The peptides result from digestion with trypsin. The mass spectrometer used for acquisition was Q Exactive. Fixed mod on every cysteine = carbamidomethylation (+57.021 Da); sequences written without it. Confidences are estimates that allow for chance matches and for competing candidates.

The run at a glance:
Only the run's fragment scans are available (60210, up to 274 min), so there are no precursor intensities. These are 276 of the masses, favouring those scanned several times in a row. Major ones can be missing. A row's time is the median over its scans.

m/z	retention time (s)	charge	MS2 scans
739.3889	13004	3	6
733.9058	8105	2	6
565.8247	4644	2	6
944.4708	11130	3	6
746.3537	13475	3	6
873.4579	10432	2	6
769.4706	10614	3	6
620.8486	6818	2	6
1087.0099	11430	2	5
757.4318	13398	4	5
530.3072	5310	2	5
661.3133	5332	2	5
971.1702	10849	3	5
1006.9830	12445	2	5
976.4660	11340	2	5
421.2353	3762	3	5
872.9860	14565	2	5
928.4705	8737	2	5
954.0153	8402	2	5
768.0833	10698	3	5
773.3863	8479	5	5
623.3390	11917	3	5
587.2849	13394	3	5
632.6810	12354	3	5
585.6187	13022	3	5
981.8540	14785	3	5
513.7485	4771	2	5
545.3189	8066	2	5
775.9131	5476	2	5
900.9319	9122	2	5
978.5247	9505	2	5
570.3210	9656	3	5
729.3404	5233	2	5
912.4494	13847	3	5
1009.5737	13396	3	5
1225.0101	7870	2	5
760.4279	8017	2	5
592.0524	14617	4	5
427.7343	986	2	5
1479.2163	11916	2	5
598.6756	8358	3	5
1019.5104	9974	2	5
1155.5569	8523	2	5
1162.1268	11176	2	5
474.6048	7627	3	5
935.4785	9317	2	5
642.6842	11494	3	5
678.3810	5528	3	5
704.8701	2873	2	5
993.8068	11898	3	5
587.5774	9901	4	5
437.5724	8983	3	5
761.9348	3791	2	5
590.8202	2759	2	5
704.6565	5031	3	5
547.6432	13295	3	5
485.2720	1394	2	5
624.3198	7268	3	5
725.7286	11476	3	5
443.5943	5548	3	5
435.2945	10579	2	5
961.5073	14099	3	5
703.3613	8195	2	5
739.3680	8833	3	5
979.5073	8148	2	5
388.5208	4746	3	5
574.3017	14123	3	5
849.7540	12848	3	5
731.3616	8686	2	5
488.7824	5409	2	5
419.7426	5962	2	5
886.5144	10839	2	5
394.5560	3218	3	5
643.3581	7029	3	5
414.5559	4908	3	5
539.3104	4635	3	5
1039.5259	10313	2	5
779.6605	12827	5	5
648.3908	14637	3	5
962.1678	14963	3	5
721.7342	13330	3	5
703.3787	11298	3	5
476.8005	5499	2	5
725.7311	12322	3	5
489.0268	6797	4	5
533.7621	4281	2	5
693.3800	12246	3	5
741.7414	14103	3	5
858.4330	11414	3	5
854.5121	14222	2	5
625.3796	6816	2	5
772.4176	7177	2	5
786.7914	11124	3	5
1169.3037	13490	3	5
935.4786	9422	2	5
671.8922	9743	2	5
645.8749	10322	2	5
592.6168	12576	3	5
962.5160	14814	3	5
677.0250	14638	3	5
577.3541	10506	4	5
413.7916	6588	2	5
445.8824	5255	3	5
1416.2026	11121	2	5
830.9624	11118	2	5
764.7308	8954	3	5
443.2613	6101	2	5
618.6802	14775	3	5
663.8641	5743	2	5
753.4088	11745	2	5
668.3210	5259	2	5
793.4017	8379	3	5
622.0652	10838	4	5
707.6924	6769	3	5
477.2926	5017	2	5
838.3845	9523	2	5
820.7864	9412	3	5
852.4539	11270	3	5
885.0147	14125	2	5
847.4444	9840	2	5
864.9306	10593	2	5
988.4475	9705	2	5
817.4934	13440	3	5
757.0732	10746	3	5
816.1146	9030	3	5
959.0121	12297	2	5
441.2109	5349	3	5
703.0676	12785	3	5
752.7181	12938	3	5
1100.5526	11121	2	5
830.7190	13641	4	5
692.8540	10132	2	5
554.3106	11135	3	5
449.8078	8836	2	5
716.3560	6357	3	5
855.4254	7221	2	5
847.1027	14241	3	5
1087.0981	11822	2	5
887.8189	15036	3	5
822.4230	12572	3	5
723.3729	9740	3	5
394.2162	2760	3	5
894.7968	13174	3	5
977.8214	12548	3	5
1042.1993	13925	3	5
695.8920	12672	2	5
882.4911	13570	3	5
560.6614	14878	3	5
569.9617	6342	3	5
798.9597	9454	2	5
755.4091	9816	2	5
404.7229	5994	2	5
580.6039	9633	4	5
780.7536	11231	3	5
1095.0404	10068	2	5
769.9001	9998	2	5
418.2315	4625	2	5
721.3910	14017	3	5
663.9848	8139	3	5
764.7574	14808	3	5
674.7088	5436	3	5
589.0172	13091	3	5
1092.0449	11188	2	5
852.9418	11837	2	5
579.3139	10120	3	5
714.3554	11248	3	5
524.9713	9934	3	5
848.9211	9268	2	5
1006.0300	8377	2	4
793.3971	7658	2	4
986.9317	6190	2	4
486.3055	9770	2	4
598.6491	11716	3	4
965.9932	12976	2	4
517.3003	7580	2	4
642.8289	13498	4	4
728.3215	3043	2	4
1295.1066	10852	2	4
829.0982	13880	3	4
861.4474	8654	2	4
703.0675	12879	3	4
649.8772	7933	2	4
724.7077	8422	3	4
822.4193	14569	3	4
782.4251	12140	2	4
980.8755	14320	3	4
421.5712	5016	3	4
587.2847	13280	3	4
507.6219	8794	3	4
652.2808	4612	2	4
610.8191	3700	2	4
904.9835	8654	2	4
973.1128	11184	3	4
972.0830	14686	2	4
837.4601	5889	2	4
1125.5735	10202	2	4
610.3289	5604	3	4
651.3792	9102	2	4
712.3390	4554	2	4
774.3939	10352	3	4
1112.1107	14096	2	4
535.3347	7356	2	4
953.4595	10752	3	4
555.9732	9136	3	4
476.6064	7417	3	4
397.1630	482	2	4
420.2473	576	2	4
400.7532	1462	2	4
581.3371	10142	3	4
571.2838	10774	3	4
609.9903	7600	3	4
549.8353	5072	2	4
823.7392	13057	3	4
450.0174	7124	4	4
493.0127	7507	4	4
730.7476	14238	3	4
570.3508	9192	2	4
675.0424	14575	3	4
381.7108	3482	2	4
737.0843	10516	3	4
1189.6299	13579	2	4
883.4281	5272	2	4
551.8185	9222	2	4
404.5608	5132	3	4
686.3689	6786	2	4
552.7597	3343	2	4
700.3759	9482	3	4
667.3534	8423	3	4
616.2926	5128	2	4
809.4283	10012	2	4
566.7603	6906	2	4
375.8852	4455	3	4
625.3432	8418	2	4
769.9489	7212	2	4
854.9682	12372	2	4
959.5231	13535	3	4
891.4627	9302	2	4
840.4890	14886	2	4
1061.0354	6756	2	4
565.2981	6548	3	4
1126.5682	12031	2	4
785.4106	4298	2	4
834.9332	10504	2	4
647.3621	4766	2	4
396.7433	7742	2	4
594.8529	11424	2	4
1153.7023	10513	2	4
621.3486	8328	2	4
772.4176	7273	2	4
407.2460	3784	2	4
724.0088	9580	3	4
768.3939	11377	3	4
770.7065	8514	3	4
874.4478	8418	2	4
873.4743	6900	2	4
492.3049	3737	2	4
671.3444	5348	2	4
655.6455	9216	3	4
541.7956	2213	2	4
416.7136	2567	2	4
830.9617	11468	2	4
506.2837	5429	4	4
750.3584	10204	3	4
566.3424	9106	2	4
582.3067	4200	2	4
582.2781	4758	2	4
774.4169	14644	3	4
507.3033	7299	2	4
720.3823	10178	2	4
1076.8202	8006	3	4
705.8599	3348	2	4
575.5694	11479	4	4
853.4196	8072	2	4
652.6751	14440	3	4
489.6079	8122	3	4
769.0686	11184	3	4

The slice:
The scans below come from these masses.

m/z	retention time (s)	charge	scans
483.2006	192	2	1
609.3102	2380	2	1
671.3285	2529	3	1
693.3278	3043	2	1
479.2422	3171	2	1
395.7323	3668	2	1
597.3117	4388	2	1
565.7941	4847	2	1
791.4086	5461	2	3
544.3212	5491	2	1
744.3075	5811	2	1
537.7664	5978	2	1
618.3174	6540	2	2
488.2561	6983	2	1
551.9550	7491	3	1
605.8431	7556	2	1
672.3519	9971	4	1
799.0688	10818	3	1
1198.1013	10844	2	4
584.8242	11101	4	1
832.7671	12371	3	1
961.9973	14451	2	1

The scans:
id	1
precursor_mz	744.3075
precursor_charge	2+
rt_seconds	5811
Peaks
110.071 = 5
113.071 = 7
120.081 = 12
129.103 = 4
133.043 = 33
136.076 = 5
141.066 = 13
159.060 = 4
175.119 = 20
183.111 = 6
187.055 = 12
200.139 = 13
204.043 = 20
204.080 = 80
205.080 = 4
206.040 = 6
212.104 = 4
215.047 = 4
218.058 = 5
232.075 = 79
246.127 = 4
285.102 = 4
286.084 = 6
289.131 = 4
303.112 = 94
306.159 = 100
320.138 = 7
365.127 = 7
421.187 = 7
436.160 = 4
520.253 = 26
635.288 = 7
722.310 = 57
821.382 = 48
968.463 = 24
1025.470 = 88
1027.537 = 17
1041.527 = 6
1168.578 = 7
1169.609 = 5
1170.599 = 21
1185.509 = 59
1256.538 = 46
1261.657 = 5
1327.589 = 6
Call: CAACGFVSDVDMR (prob. 99%)
Peak identities: 306.16 [y2]; 303.11 [b3]; 1025.47 [y9]; 204.08 [a2]; 232.08 [b2]; 1185.51 [y10]; 722.31 [y6]; 821.38 [y7]; 1256.54 [y11]; 133.04 [a1]; 520.25 [y4]; 175.12 [y1]; 120.08 [F immonium]; 635.29 [y5]; 365.13 [internal-CGF]; 421.19 [y3]; 1327.59 [y12]; 218.06 [internal-CG]; 285.10 [b3-H2O]; 289.13 [y2-NH3]

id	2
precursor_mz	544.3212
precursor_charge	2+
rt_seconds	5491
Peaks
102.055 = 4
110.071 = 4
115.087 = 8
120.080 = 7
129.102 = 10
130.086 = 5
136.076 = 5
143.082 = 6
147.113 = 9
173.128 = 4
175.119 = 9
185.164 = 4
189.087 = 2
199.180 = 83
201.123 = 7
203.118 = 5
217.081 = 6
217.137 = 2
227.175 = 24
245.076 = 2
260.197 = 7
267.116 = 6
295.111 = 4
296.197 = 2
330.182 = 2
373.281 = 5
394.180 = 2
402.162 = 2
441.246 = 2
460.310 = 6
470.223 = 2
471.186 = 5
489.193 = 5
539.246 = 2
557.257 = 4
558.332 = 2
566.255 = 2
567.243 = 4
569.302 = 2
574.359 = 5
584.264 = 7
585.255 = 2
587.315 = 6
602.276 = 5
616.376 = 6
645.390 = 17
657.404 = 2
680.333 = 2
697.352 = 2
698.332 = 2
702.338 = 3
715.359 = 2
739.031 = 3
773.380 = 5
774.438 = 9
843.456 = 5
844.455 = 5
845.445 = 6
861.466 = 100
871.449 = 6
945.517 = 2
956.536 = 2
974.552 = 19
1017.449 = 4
Call: ILSEANSLLK (prob. 99%)
Peak identities: 861.47 [y8]; 199.18 [a2]; 227.18 [b2]; 974.55 [y9]; 645.39 [y6]; 129.10 [y1-H2O]; 774.44 [y7]; 147.11 [y1]; 201.12 [internal-LS]; 260.20 [y2]; 460.31 [y4]; 217.08 [internal-SE]; 373.28 [y3]; 130.09 [y1-NH3]; 844.46 [y8-H2O iso1]; 574.36 [y5]; 843.46 [y8-H2O]; 102.06 [E immonium]; 173.13 [internal-LS-CO]; 189.09 [internal-SE-CO]; 956.54 [y9-H2O]; 402.16 [internal-SEAN]; 697.35 [b7-H2O]; 296.20 [b3-H2O]; 698.33 [b7-NH3]; 715.36 [b7]

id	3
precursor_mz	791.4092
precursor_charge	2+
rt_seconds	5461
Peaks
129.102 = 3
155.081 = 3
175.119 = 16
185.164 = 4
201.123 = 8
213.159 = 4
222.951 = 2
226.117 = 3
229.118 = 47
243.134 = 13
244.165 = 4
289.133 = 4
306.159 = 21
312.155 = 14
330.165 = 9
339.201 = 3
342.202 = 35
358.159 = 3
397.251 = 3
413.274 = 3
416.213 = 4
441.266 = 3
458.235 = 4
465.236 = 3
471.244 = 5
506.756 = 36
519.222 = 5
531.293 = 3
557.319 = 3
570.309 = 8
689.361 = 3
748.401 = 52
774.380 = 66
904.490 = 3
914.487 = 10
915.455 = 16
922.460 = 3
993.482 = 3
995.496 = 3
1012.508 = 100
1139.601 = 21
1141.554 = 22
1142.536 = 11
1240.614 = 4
Call: VELVEPPESAAVGER (prob. 99%)
Peak identities: 1012.51 [y10]; 229.12 [b2]; 506.76 [y10²⁺]; 342.20 [b3]; 1141.55 [y11]; 915.46 [y9]; 175.12 [y1]; 243.13 [internal-EL]; 201.12 [a2]; 570.31 [b5]; 471.24 [internal-ELVE]; 1240.61 [y12]; 185.16 [internal-LV-CO]; 458.24 [y9²⁺]; 213.16 [internal-LV]; 689.36 [y7]; 441.27 [b4]; 531.29 [y5]; 413.27 [a4]

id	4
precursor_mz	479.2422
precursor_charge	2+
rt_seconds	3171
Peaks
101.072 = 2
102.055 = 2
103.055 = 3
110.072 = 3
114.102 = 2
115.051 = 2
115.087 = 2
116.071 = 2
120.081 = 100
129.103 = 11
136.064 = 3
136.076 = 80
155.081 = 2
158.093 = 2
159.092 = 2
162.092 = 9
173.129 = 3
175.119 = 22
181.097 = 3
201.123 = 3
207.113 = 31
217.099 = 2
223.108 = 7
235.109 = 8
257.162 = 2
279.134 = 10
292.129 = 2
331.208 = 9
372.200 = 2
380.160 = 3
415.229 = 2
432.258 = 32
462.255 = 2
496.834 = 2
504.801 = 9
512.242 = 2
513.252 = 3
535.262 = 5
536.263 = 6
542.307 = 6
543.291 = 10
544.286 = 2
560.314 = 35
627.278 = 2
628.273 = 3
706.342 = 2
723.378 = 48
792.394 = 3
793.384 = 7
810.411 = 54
Call: FSYQTGVR (prob. 99%)
Peak identities: 120.08 [F immonium]; 136.08 [Y immonium]; 810.41 [y7]; 723.38 [y6]; 560.31 [y5]; 432.26 [y4]; 207.11 [a2]; 175.12 [y1]; 543.29 [y5-NH3]; 331.21 [y3]; 235.11 [b2]; 793.38 [y7-NH3]; 542.31 [y5-H2O]; 792.39 [y7-H2O]; 380.16 [b3-H2O]; 158.09 [y1-NH3]; 627.28 [b5]; 292.13 [internal-YQ]; 415.23 [y4-NH3]; 101.07 [Q immonium]; 217.10 [b2-H2O]; 257.16 [y2-NH3]

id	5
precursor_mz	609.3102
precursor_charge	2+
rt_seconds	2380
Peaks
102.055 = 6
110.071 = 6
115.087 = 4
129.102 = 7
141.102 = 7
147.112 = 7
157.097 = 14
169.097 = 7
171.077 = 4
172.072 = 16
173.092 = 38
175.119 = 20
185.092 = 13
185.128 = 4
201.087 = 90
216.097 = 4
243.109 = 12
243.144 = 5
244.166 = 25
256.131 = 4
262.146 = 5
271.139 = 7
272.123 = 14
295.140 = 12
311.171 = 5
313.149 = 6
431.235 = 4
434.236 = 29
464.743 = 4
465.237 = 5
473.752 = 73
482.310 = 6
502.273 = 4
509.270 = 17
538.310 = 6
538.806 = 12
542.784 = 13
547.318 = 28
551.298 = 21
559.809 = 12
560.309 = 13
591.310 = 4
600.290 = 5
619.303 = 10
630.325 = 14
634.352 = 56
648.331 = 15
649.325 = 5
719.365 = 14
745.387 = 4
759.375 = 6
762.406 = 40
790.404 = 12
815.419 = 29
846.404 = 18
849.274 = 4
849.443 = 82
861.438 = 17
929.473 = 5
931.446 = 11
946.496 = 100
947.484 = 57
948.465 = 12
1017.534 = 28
Call: no reliable match

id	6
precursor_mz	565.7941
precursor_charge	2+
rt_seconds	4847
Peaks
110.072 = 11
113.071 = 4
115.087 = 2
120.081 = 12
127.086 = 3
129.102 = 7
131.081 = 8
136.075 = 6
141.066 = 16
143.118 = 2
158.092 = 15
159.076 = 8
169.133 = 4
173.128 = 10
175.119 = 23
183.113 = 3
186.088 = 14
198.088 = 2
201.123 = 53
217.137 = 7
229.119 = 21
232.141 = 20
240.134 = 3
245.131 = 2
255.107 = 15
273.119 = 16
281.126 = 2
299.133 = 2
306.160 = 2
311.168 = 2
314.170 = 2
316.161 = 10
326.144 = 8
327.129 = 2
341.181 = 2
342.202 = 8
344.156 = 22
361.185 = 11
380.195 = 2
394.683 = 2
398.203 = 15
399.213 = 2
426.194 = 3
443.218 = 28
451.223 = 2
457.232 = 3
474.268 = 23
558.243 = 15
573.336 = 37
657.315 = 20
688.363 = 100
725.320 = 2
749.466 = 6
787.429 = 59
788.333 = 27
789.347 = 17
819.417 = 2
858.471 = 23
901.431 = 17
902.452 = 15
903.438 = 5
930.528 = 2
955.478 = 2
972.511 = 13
Call: GTNAVDVLEGR (prob. 99%)
Peak identities: 688.36 [y6]; 787.43 [y7]; 573.34 [y5]; 858.47 [y8]; 474.27 [y4]; 175.12 [y1]; 344.16 [b4]; 657.32 [b7]; 232.14 [y2]; 273.12 [b3]; 141.07 [b2-H2O]; 255.11 [b3-H2O]; 158.09 [y1-NH3]; 186.09 [internal-NA]; 972.51 [y9]; 361.19 [y3]; 316.16 [a4]; 342.20 [internal-VLE]; 159.08 [b2]; 131.08 [a2]; 326.14 [b4-H2O]; 426.19 [b5-NH3]; 457.23 [internal-DVLE]; 955.48 [y9-NH3]; 327.13 [b4-NH3]; 314.17 [internal-VDV]

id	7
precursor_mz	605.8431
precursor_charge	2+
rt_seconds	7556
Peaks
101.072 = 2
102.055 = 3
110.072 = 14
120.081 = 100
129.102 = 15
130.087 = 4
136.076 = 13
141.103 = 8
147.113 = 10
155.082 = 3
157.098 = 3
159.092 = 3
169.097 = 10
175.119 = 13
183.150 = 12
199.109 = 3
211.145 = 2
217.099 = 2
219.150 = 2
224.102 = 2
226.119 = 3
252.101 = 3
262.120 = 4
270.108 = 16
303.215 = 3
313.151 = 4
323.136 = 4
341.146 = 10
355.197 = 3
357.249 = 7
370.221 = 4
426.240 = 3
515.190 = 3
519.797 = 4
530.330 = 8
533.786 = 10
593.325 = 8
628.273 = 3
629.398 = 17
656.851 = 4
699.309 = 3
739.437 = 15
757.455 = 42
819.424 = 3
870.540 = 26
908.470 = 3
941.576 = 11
Call: DGPALQVELLR (prob. 99%)
Peak identities: 757.46 [y6]; 870.54 [y7]; 629.40 [y5]; 270.11 [b3]; 175.12 [y1]; 941.58 [y8]; 341.15 [b4]; 530.33 [y4]; 313.15 [a4]; 323.14 [b4-H2O]; 226.12 [internal-GPA]; 252.10 [b3-H2O]; 102.06 [E immonium]; 101.07 [Q immonium]

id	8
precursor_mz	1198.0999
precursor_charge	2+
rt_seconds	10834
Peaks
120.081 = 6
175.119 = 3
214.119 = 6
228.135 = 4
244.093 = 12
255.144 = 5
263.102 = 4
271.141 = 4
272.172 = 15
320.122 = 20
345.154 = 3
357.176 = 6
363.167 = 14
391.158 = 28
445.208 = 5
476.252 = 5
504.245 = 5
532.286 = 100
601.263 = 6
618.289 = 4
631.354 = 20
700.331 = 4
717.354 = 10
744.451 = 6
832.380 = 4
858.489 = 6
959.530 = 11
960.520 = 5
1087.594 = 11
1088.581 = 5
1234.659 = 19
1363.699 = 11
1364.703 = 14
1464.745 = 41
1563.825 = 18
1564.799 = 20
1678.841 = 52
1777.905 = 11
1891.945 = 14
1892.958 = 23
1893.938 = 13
Call: FDGAINVDVTEFQTNLVPYPR (prob. 50%) / FDGALNVDVTEFQTNLVPYPR (prob. 50%)
Peak identities for the first candidate: 532.29 [y4]; 1678.84 [y14]; 1464.75 [y12]; 391.16 [b4]; 1892.96 [y16 iso1]; 631.35 [y5]; 320.12 [b3]; 1234.66 [y10]; 1563.83 [y13]; 272.17 [y2]; 363.17 [a4]; 1891.95 [y16]; 1364.70 [y11 iso1]; 244.09 [internal-DGA]; 1363.70 [y11]; 959.53 [y8]; 1777.91 [y15]; 1087.59 [y9]; 717.35 [b7]; 357.18 [internal-DGAI]; 601.26 [b6-NH3]; 744.45 [y6]; 120.08 [F immonium]; 858.49 [y7]; 214.12 [internal-NV]; 255.14 [y2-NH3]; 504.25 [b5]; 476.25 [a5]; 263.10 [b2]; 228.14 [internal-IN]; 700.33 [b7-NH3]; 618.29 [b6]; 832.38 [b8]; 175.12 [y1]

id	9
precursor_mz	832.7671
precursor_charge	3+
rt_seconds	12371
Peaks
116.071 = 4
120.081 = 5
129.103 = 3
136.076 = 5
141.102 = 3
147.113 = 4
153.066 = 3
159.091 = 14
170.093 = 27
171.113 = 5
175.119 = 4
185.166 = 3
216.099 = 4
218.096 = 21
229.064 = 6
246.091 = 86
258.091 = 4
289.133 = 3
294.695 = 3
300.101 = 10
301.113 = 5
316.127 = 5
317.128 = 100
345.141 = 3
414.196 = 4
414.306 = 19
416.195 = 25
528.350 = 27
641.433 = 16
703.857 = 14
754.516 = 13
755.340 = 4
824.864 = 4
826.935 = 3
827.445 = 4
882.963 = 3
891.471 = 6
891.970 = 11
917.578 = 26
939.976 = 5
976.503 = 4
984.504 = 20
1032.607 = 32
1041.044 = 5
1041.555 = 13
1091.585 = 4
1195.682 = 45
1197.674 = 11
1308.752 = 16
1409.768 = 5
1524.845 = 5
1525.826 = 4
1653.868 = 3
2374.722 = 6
Call: NMAVIWEENTLYDYLLNPK(me3)K (prob. 90%)
Peak identities: 317.13 [b3]; 246.09 [b2]; 1195.68 [y9]; 1032.61 [y8]; 528.35 [y4]; 917.58 [y7]; 416.20 [b4]; 218.10 [a2]; 984.50 [y15²⁺]; 414.31 [y3]; 641.43 [y5]; 1308.75 [y10]; 159.09 [W immonium]; 754.52 [y6]; 891.97 [y14²⁺ iso1]; 300.10 [b3-NH3]; 891.47 [y14²⁺]; 229.06 [b2-NH3]; 136.08 [Y immonium]; 171.11 [internal-AV]; 1041.04 [y16²⁺]; 316.13 [internal-WE]; 147.11 [y1]; 216.10 [internal-NT]; 826.94 [y13²⁺]; 882.96 [y14-NH3²⁺]; 289.13 [a3]; 345.14 [internal-ENT]; 129.10 [y1-H2O]

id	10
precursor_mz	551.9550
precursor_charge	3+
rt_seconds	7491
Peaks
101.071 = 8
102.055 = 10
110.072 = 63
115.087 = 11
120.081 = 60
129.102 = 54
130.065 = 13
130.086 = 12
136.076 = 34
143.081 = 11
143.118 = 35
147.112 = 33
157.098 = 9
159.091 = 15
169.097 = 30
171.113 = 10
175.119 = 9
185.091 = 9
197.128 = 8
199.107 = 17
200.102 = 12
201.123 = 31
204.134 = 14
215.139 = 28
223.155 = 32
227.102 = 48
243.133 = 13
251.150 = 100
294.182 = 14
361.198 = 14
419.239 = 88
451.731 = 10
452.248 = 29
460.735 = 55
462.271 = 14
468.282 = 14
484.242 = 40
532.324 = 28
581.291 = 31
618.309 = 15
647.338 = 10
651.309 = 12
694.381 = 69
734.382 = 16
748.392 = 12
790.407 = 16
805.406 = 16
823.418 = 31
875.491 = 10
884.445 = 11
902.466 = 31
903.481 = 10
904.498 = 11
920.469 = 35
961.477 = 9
Call: HLPAISDPE(me)VESAFK (prob. 55%) / HLPAISDPEVE(me)SAFK (prob. 15%)
Peak identities for the first candidate: 251.15 [b2]; 419.24 [b4]; 110.07 [H immonium]; 120.08 [F immonium]; 460.74 [y8²⁺]; 129.10 [y1-H2O]; 484.24 [internal-PAISD]; 920.47 [y8]; 147.11 [y1]; 223.16 [a2]; 823.42 [y7]; 581.29 [y5]; 201.12 [internal-IS]; 902.47 [y8-H2O]; 169.10 [internal-PA]; 452.25 [y4]; 215.14 [internal-E(me)V-CO]; 532.32 [b5]; 805.41 [y7-H2O]; 734.38 [b7]; 618.31 [y11²⁺]; 294.18 [y2]; 243.13 [internal-E(me)V]; 130.09 [y1-NH3]; 102.06 [E immonium]; 451.73 [y8-H2O²⁺]

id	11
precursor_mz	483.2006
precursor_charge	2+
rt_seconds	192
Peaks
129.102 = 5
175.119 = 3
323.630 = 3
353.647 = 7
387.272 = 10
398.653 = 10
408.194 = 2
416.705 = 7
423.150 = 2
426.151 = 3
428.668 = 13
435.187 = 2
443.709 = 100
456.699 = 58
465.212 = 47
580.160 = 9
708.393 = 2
Call: not identified

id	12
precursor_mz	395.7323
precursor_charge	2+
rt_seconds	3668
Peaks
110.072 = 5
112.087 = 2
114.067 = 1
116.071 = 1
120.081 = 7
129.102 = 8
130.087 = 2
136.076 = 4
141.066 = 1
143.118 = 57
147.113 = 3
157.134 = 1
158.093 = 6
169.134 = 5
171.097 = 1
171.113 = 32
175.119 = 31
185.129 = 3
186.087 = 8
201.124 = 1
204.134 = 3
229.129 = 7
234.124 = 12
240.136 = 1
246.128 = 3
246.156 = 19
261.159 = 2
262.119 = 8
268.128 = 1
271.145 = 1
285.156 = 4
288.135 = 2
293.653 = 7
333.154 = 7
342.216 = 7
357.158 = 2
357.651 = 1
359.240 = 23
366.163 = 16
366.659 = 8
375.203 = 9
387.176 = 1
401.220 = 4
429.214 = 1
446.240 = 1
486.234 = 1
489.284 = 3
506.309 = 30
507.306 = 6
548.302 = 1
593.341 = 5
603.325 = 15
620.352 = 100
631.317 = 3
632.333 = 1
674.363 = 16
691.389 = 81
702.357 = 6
Call: VANFLAR (prob. 99%)
Peak identities: 620.35 [y5]; 691.39 [y6]; 143.12 [a2]; 171.11 [b2]; 175.12 [y1]; 506.31 [y4]; 359.24 [y3]; 246.16 [y2]; 674.36 [y6-NH3]; 603.33 [y5-NH3]; 234.12 [internal-NF-CO]; 375.20 [internal-NFL]; 262.12 [internal-NF]; 186.09 [internal-AN]; 333.15 [internal-ANF]; 120.08 [F immonium]; 229.13 [y2-NH3]; 342.22 [y3-NH3]; 158.09 [y1-NH3]; 285.16 [b3]; 185.13 [internal-LA]; 489.28 [y4-NH3]; 112.09 [R-NH3 immonium]; 261.16 [internal-FL]; 157.13 [internal-LA-CO]; 446.24 [internal-ANFL]; 268.13 [b3-NH3]

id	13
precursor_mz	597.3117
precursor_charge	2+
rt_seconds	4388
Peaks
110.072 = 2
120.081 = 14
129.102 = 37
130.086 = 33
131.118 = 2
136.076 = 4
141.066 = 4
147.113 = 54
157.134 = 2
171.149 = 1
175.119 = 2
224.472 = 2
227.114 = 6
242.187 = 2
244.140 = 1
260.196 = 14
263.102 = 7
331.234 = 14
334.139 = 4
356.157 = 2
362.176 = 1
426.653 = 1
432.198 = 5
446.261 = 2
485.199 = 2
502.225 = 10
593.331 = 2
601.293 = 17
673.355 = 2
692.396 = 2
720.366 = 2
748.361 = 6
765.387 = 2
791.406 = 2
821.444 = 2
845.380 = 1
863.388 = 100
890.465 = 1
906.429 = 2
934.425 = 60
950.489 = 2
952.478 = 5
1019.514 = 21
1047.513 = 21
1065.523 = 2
Call: SREEVFDALK (prob. 99%)
Peak identities: 863.39 [b7]; 934.43 [b8]; 147.11 [y1]; 129.10 [y1-H2O]; 130.09 [y1-NH3]; 1047.51 [b9]; 1019.51 [a9]; 601.29 [b5]; 120.08 [F immonium]; 260.20 [y2]; 331.23 [y3]; 502.23 [b4]; 263.10 [internal-FD]; 748.36 [b6]; 227.11 [b2-NH3]; 432.20 [b7²⁺]; 334.14 [internal-FDA]; 950.49 [y8]; 446.26 [y4]; 593.33 [y5]; 485.20 [b4-NH3]; 720.37 [a6]; 906.43 [a8]; 692.40 [y6]; 242.19 [y2-H2O]; 821.44 [y7]; 356.16 [b3-NH3]; 845.38 [b7-H2O]; 244.14 [b2]

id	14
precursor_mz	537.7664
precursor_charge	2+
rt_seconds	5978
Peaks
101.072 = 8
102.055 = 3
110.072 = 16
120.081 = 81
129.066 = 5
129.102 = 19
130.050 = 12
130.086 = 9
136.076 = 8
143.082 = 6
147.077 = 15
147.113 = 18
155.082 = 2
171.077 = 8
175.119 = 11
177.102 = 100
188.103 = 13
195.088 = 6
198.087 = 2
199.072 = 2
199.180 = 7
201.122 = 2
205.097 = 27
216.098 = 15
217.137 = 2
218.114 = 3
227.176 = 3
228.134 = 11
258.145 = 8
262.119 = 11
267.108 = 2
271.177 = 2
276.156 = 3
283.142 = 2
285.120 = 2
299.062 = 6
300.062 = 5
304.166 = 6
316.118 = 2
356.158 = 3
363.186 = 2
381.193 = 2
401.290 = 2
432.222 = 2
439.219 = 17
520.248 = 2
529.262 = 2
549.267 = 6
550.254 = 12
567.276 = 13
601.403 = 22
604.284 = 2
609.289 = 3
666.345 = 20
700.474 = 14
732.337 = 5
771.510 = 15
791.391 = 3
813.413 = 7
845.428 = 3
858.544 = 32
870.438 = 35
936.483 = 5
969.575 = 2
Call: unassigned

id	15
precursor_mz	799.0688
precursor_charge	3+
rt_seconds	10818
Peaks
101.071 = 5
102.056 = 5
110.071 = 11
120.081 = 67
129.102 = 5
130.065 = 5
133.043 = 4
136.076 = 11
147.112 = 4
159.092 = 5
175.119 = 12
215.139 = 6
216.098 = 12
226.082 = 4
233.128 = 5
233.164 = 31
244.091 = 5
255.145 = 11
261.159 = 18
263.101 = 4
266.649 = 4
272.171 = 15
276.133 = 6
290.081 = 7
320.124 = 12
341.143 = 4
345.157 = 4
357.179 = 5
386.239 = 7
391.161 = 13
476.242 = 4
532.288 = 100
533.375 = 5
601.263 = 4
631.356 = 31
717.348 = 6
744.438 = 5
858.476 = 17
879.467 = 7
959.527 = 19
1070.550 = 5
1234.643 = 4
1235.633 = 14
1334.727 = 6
Call: FDGAINVDVTEFQTNLVPYPR (prob. 50%) / FDGALNVDVTEFQTNLVPYPR (prob. 50%)
Peak identities for the first candidate: 532.29 [y4]; 120.08 [F immonium]; 631.36 [y5]; 959.53 [y8]; 858.48 [y7]; 272.17 [y2]; 391.16 [b4]; 216.10 [internal-TN]; 175.12 [y1]; 320.12 [b3]; 255.15 [y2-NH3]; 136.08 [Y immonium]; 717.35 [b7]; 276.13 [internal-FQ]; 244.09 [internal-DGA]; 101.07 [Q immonium]; 1070.55 [y9-NH3]; 102.06 [E immonium]; 744.44 [y6]; 1234.64 [y10]; 263.10 [b2]; 601.26 [b6-NH3]; 266.65 [y4²⁺]

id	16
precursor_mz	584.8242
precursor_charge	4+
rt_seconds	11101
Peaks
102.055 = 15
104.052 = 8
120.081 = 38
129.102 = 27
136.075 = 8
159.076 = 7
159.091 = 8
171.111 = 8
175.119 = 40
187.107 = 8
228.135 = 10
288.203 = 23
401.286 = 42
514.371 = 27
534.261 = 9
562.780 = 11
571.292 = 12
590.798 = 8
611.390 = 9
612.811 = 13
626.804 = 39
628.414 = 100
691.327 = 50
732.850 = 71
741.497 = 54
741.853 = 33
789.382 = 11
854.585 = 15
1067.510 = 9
Call: MATLHRDELGQETLLNLLLR (prob. 99%)
Peak identities: 628.41 [y5]; 732.85 [b13-H2O²⁺]; 741.50 [y6]; 691.33 [b12²⁺]; 401.29 [y3]; 175.12 [y1]; 626.80 [b11²⁺]; 741.85 [b13²⁺]; 514.37 [y4]; 288.20 [y2]; 854.59 [y7]; 102.06 [E immonium]; 789.38 [b14-H2O²⁺]; 562.78 [b10²⁺]; 228.14 [internal-LN]; 534.26 [b9²⁺]; 611.39 [y5-NH3]; 104.05 [M immonium]; 171.11 [internal-LG]

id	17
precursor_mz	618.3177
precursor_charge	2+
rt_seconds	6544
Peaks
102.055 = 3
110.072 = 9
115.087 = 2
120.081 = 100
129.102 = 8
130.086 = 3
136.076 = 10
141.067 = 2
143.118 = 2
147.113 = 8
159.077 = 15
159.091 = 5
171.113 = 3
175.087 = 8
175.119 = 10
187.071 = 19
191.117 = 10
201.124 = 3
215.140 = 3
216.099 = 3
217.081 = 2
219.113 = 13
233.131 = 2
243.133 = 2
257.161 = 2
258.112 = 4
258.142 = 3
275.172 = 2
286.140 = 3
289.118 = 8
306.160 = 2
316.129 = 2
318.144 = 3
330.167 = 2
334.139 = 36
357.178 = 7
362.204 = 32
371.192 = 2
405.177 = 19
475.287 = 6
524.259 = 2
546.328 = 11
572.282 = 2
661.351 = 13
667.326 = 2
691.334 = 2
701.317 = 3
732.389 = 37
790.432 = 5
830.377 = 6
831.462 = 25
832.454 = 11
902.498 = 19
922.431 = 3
Call: DAFAVADAISQK (prob. 99%)
Peak identities: 120.08 [F immonium]; 732.39 [y7]; 334.14 [b3]; 362.20 [y3]; 831.46 [y8]; 902.50 [y9]; 405.18 [b4]; 187.07 [b2]; 159.08 [a2]; 219.11 [internal-AF]; 661.35 [y6]; 546.33 [y5]; 191.12 [internal-AF-CO]; 129.10 [y1-H2O]; 147.11 [y1]; 357.18 [internal-AVAD]; 475.29 [y4]; 216.10 [internal-SQ]; 286.14 [internal-VAD]; 130.09 [y1-NH3]; 171.11 [internal-AV]; 201.12 [internal-IS]; 258.14 [y2-NH3]; 316.13 [b3-H2O]; 371.19 [internal-ADAI]; 275.17 [y2]; 257.16 [y2-H2O]; 143.12 [internal-AV-CO]

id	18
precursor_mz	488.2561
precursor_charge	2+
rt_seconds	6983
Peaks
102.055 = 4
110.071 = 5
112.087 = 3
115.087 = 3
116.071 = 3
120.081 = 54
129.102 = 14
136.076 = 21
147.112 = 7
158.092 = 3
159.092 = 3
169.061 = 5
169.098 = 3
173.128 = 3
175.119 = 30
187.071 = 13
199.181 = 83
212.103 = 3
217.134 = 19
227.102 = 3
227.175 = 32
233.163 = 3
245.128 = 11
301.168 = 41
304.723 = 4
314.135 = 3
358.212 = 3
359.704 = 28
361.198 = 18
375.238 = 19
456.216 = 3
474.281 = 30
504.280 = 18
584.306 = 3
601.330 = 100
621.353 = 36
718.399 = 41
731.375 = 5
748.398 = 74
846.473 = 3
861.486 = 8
Call: EGAPFLWR (prob. 99%)
Peak identities: 120.08 [F immonium]; 718.40 [y5]; 621.35 [y4]; 474.28 [y3]; 175.12 [y1]; 359.70 [y5²⁺]; 361.20 [y2]; 187.07 [b2]; 169.06 [b2-H2O]; 102.06 [a1]; 846.47 [y7]; 358.21 [internal-PFL]; 158.09 [y1-NH3]; 159.09 [W immonium]; 112.09 [R-NH3 immonium]

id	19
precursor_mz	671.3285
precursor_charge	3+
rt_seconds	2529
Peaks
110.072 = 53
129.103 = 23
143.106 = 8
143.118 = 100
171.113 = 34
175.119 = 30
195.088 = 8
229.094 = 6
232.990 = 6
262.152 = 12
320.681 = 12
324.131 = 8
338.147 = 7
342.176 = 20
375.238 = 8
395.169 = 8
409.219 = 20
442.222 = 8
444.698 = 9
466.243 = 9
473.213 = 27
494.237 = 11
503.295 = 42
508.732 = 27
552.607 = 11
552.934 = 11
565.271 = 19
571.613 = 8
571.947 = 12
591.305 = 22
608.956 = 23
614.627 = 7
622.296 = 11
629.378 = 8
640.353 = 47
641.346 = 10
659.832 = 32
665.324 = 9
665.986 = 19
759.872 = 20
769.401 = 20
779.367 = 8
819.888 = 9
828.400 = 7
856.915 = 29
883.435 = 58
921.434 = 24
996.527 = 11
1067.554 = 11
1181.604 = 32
Call: GIEGHAEHGGALNEHQLSR (prob. 99%)
Peak identities: 143.12 [a2]; 883.44 [y7]; 110.07 [H immonium]; 640.35 [y5]; 503.30 [y4]; 171.11 [b2]; 1181.60 [y11]; 659.83 [y12²⁺]; 175.12 [y1]; 856.92 [y16²⁺]; 508.73 [b11²⁺]; 473.21 [b10²⁺]; 921.43 [y17²⁺]; 591.31 [y11²⁺]; 769.40 [y6]; 759.87 [y14²⁺]; 565.27 [b6]; 571.95 [y16³⁺ iso1]; 262.15 [y2]; 320.68 [y5²⁺]; 622.30 [b13²⁺]; 996.53 [y8]; 1067.55 [y9]; 494.24 [b5]; 819.89 [y15-NH3²⁺]; 444.70 [b9²⁺]; 665.32 [precursor-H2O³⁺]; 466.24 [a5]; 324.13 [internal-EGH]; 442.22 [y7²⁺]; 195.09 [internal-GH]; 571.61 [y16³⁺]; 375.24 [y3]; 395.17 [internal-EHQ]; 828.40 [y15²⁺]; 614.63 [y17³⁺]; 338.15 [internal-HAE]

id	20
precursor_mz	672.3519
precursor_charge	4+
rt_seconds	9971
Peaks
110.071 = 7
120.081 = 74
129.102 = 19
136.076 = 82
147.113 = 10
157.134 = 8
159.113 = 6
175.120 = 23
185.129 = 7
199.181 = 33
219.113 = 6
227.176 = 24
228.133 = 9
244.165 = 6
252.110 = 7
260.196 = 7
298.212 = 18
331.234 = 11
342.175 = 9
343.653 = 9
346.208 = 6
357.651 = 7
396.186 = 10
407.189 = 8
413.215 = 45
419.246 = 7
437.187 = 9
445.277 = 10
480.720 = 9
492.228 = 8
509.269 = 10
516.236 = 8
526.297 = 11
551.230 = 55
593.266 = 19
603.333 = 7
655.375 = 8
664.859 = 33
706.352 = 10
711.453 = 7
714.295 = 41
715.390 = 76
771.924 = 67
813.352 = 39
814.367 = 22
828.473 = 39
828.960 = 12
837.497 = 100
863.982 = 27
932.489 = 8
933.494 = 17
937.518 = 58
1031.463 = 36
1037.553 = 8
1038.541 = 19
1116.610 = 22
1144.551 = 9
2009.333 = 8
Call: HNGQNYVFALLTGYRDPPAGVQIR (prob. 99%)
Peak identities: 837.50 [y8]; 136.08 [Y immonium]; 715.39 [y13²⁺]; 120.08 [F immonium]; 771.92 [y14²⁺]; 937.52 [y17²⁺]; 551.23 [b5]; 714.30 [b6]; 813.35 [b7]; 828.47 [y15²⁺]; 1031.46 [b9]; 664.86 [y12²⁺]; 199.18 [internal-LL-CO]; 863.98 [y16²⁺]; 227.18 [internal-LL]; 175.12 [y1]; 1116.61 [y20-H2O²⁺]; 298.21 [internal-ALL]; 228.13 [internal-VQ]; 1144.55 [b10]; 437.19 [b4]; 480.72 [b8²⁺]; 407.19 [b7²⁺]; 516.24 [b9²⁺]; 157.13 [internal-AL-CO]; 110.07 [H immonium]; 252.11 [b2]; 185.13 [internal-AL]; 419.25 [y8²⁺]; 357.65 [b6²⁺]; 219.11 [internal-FA]

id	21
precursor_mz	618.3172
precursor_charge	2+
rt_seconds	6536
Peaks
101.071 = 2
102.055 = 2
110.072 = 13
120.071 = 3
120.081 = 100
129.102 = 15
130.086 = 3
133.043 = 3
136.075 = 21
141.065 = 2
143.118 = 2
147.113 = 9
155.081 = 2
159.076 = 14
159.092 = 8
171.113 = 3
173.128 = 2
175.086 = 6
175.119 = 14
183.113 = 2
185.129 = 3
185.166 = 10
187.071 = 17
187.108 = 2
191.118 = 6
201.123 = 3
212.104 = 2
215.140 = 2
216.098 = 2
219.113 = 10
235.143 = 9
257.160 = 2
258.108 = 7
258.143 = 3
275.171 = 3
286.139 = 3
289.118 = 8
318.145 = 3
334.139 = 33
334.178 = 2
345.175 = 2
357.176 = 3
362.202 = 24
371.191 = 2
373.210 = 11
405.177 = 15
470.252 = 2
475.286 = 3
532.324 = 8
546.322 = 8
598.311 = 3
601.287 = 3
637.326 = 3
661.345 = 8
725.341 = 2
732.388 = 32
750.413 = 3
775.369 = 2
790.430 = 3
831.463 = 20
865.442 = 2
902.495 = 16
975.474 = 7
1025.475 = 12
The same precursor as scan 17 and at about the same time. Shared peaks include scan 17's y2, y3, y4, y5, y6, y7, y8 and y9.
Call: DAFAVADAISQK (prob. 99%)
Peak identities: 120.08 [F immonium]; 334.14 [b3]; 732.39 [y7]; 362.20 [y3]; 831.46 [y8]; 187.07 [b2]; 902.50 [y9]; 405.18 [b4]; 129.10 [y1-H2O]; 159.08 [a2]; 219.11 [internal-AF]; 147.11 [y1]; 661.35 [y6]; 546.32 [y5]; 258.11 [internal-ADA]; 191.12 [internal-AF-CO]; 357.18 [internal-AVAD]; 171.11 [internal-AV]; 201.12 [internal-IS]; 286.14 [internal-VAD]; 130.09 [y1-NH3]; 258.14 [y2-NH3]; 475.29 [y4]; 185.13 [internal-AI]; 275.17 [y2]; 101.07 [Q immonium]; 257.16 [y2-H2O]; 143.12 [internal-AV-CO]; 371.19 [internal-ADAI]; 216.10 [internal-SQ]; 345.18 [y3-NH3]; 173.13 [internal-IS-CO]; 183.11 [internal-IS-H2O]

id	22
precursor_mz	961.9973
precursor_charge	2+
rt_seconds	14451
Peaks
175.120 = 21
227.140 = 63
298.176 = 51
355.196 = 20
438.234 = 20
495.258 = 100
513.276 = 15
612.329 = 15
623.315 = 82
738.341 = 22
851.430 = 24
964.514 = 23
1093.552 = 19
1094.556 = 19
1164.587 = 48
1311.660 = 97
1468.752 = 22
Call: (ac)-ALAGTGVFAEILDGEVYR (prob. 99%)
Peak identities: 495.26 [b6-H2O]; 1311.66 [y11]; 623.32 [y5]; 227.14 [b2]; 298.18 [b3]; 1164.59 [y10]; 851.43 [y7]; 964.51 [y8]; 738.34 [y6]; 1468.75 [b15-H2O]; 175.12 [y1]; 438.23 [b5-H2O]; 355.20 [b4]; 1094.56 [y9 iso1]; 1093.55 [y9]; 612.33 [b7]; 513.28 [b6]

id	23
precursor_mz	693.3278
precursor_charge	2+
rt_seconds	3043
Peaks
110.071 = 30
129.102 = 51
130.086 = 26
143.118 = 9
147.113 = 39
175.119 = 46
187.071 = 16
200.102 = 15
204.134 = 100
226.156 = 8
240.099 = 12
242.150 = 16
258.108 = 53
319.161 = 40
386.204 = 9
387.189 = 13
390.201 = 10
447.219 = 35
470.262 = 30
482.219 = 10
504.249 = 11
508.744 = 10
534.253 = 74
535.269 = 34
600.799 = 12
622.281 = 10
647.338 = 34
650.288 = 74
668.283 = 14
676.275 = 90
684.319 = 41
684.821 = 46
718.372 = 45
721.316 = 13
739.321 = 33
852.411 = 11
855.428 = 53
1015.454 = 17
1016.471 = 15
Call: none found

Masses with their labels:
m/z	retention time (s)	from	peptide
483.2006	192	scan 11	unlabelled
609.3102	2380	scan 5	unlabelled
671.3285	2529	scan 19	GIEGHAEHGGALNEHQLSR
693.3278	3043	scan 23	unlabelled
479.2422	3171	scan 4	FSYQTGVR
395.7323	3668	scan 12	VANFLAR
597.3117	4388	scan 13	SREEVFDALK
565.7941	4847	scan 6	GTNAVDVLEGR
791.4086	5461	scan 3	VELVEPPESAAVGER
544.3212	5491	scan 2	ILSEANSLLK
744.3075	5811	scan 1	CAACGFVSDVDMR
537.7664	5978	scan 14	unlabelled
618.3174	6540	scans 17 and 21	DAFAVADAISQK
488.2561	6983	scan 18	EGAPFLWR
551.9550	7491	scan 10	HLPAISDPE(me)VESAFK (uncertain)
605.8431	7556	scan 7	DGPALQVELLR
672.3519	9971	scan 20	HNGQNYVFALLTGYRDPPAGVQIR
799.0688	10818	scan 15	FDGAINVDVTEFQTNLVPYPR (I or L uncertain)
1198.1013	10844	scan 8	FDGAINVDVTEFQTNLVPYPR (I or L uncertain)
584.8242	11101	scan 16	MATLHRDELGQETLLNLLLR
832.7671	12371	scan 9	NMAVIWEENTLYDYLLNPK(me3)K
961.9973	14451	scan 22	(ac)-ALAGTGVFAEILDGEVYR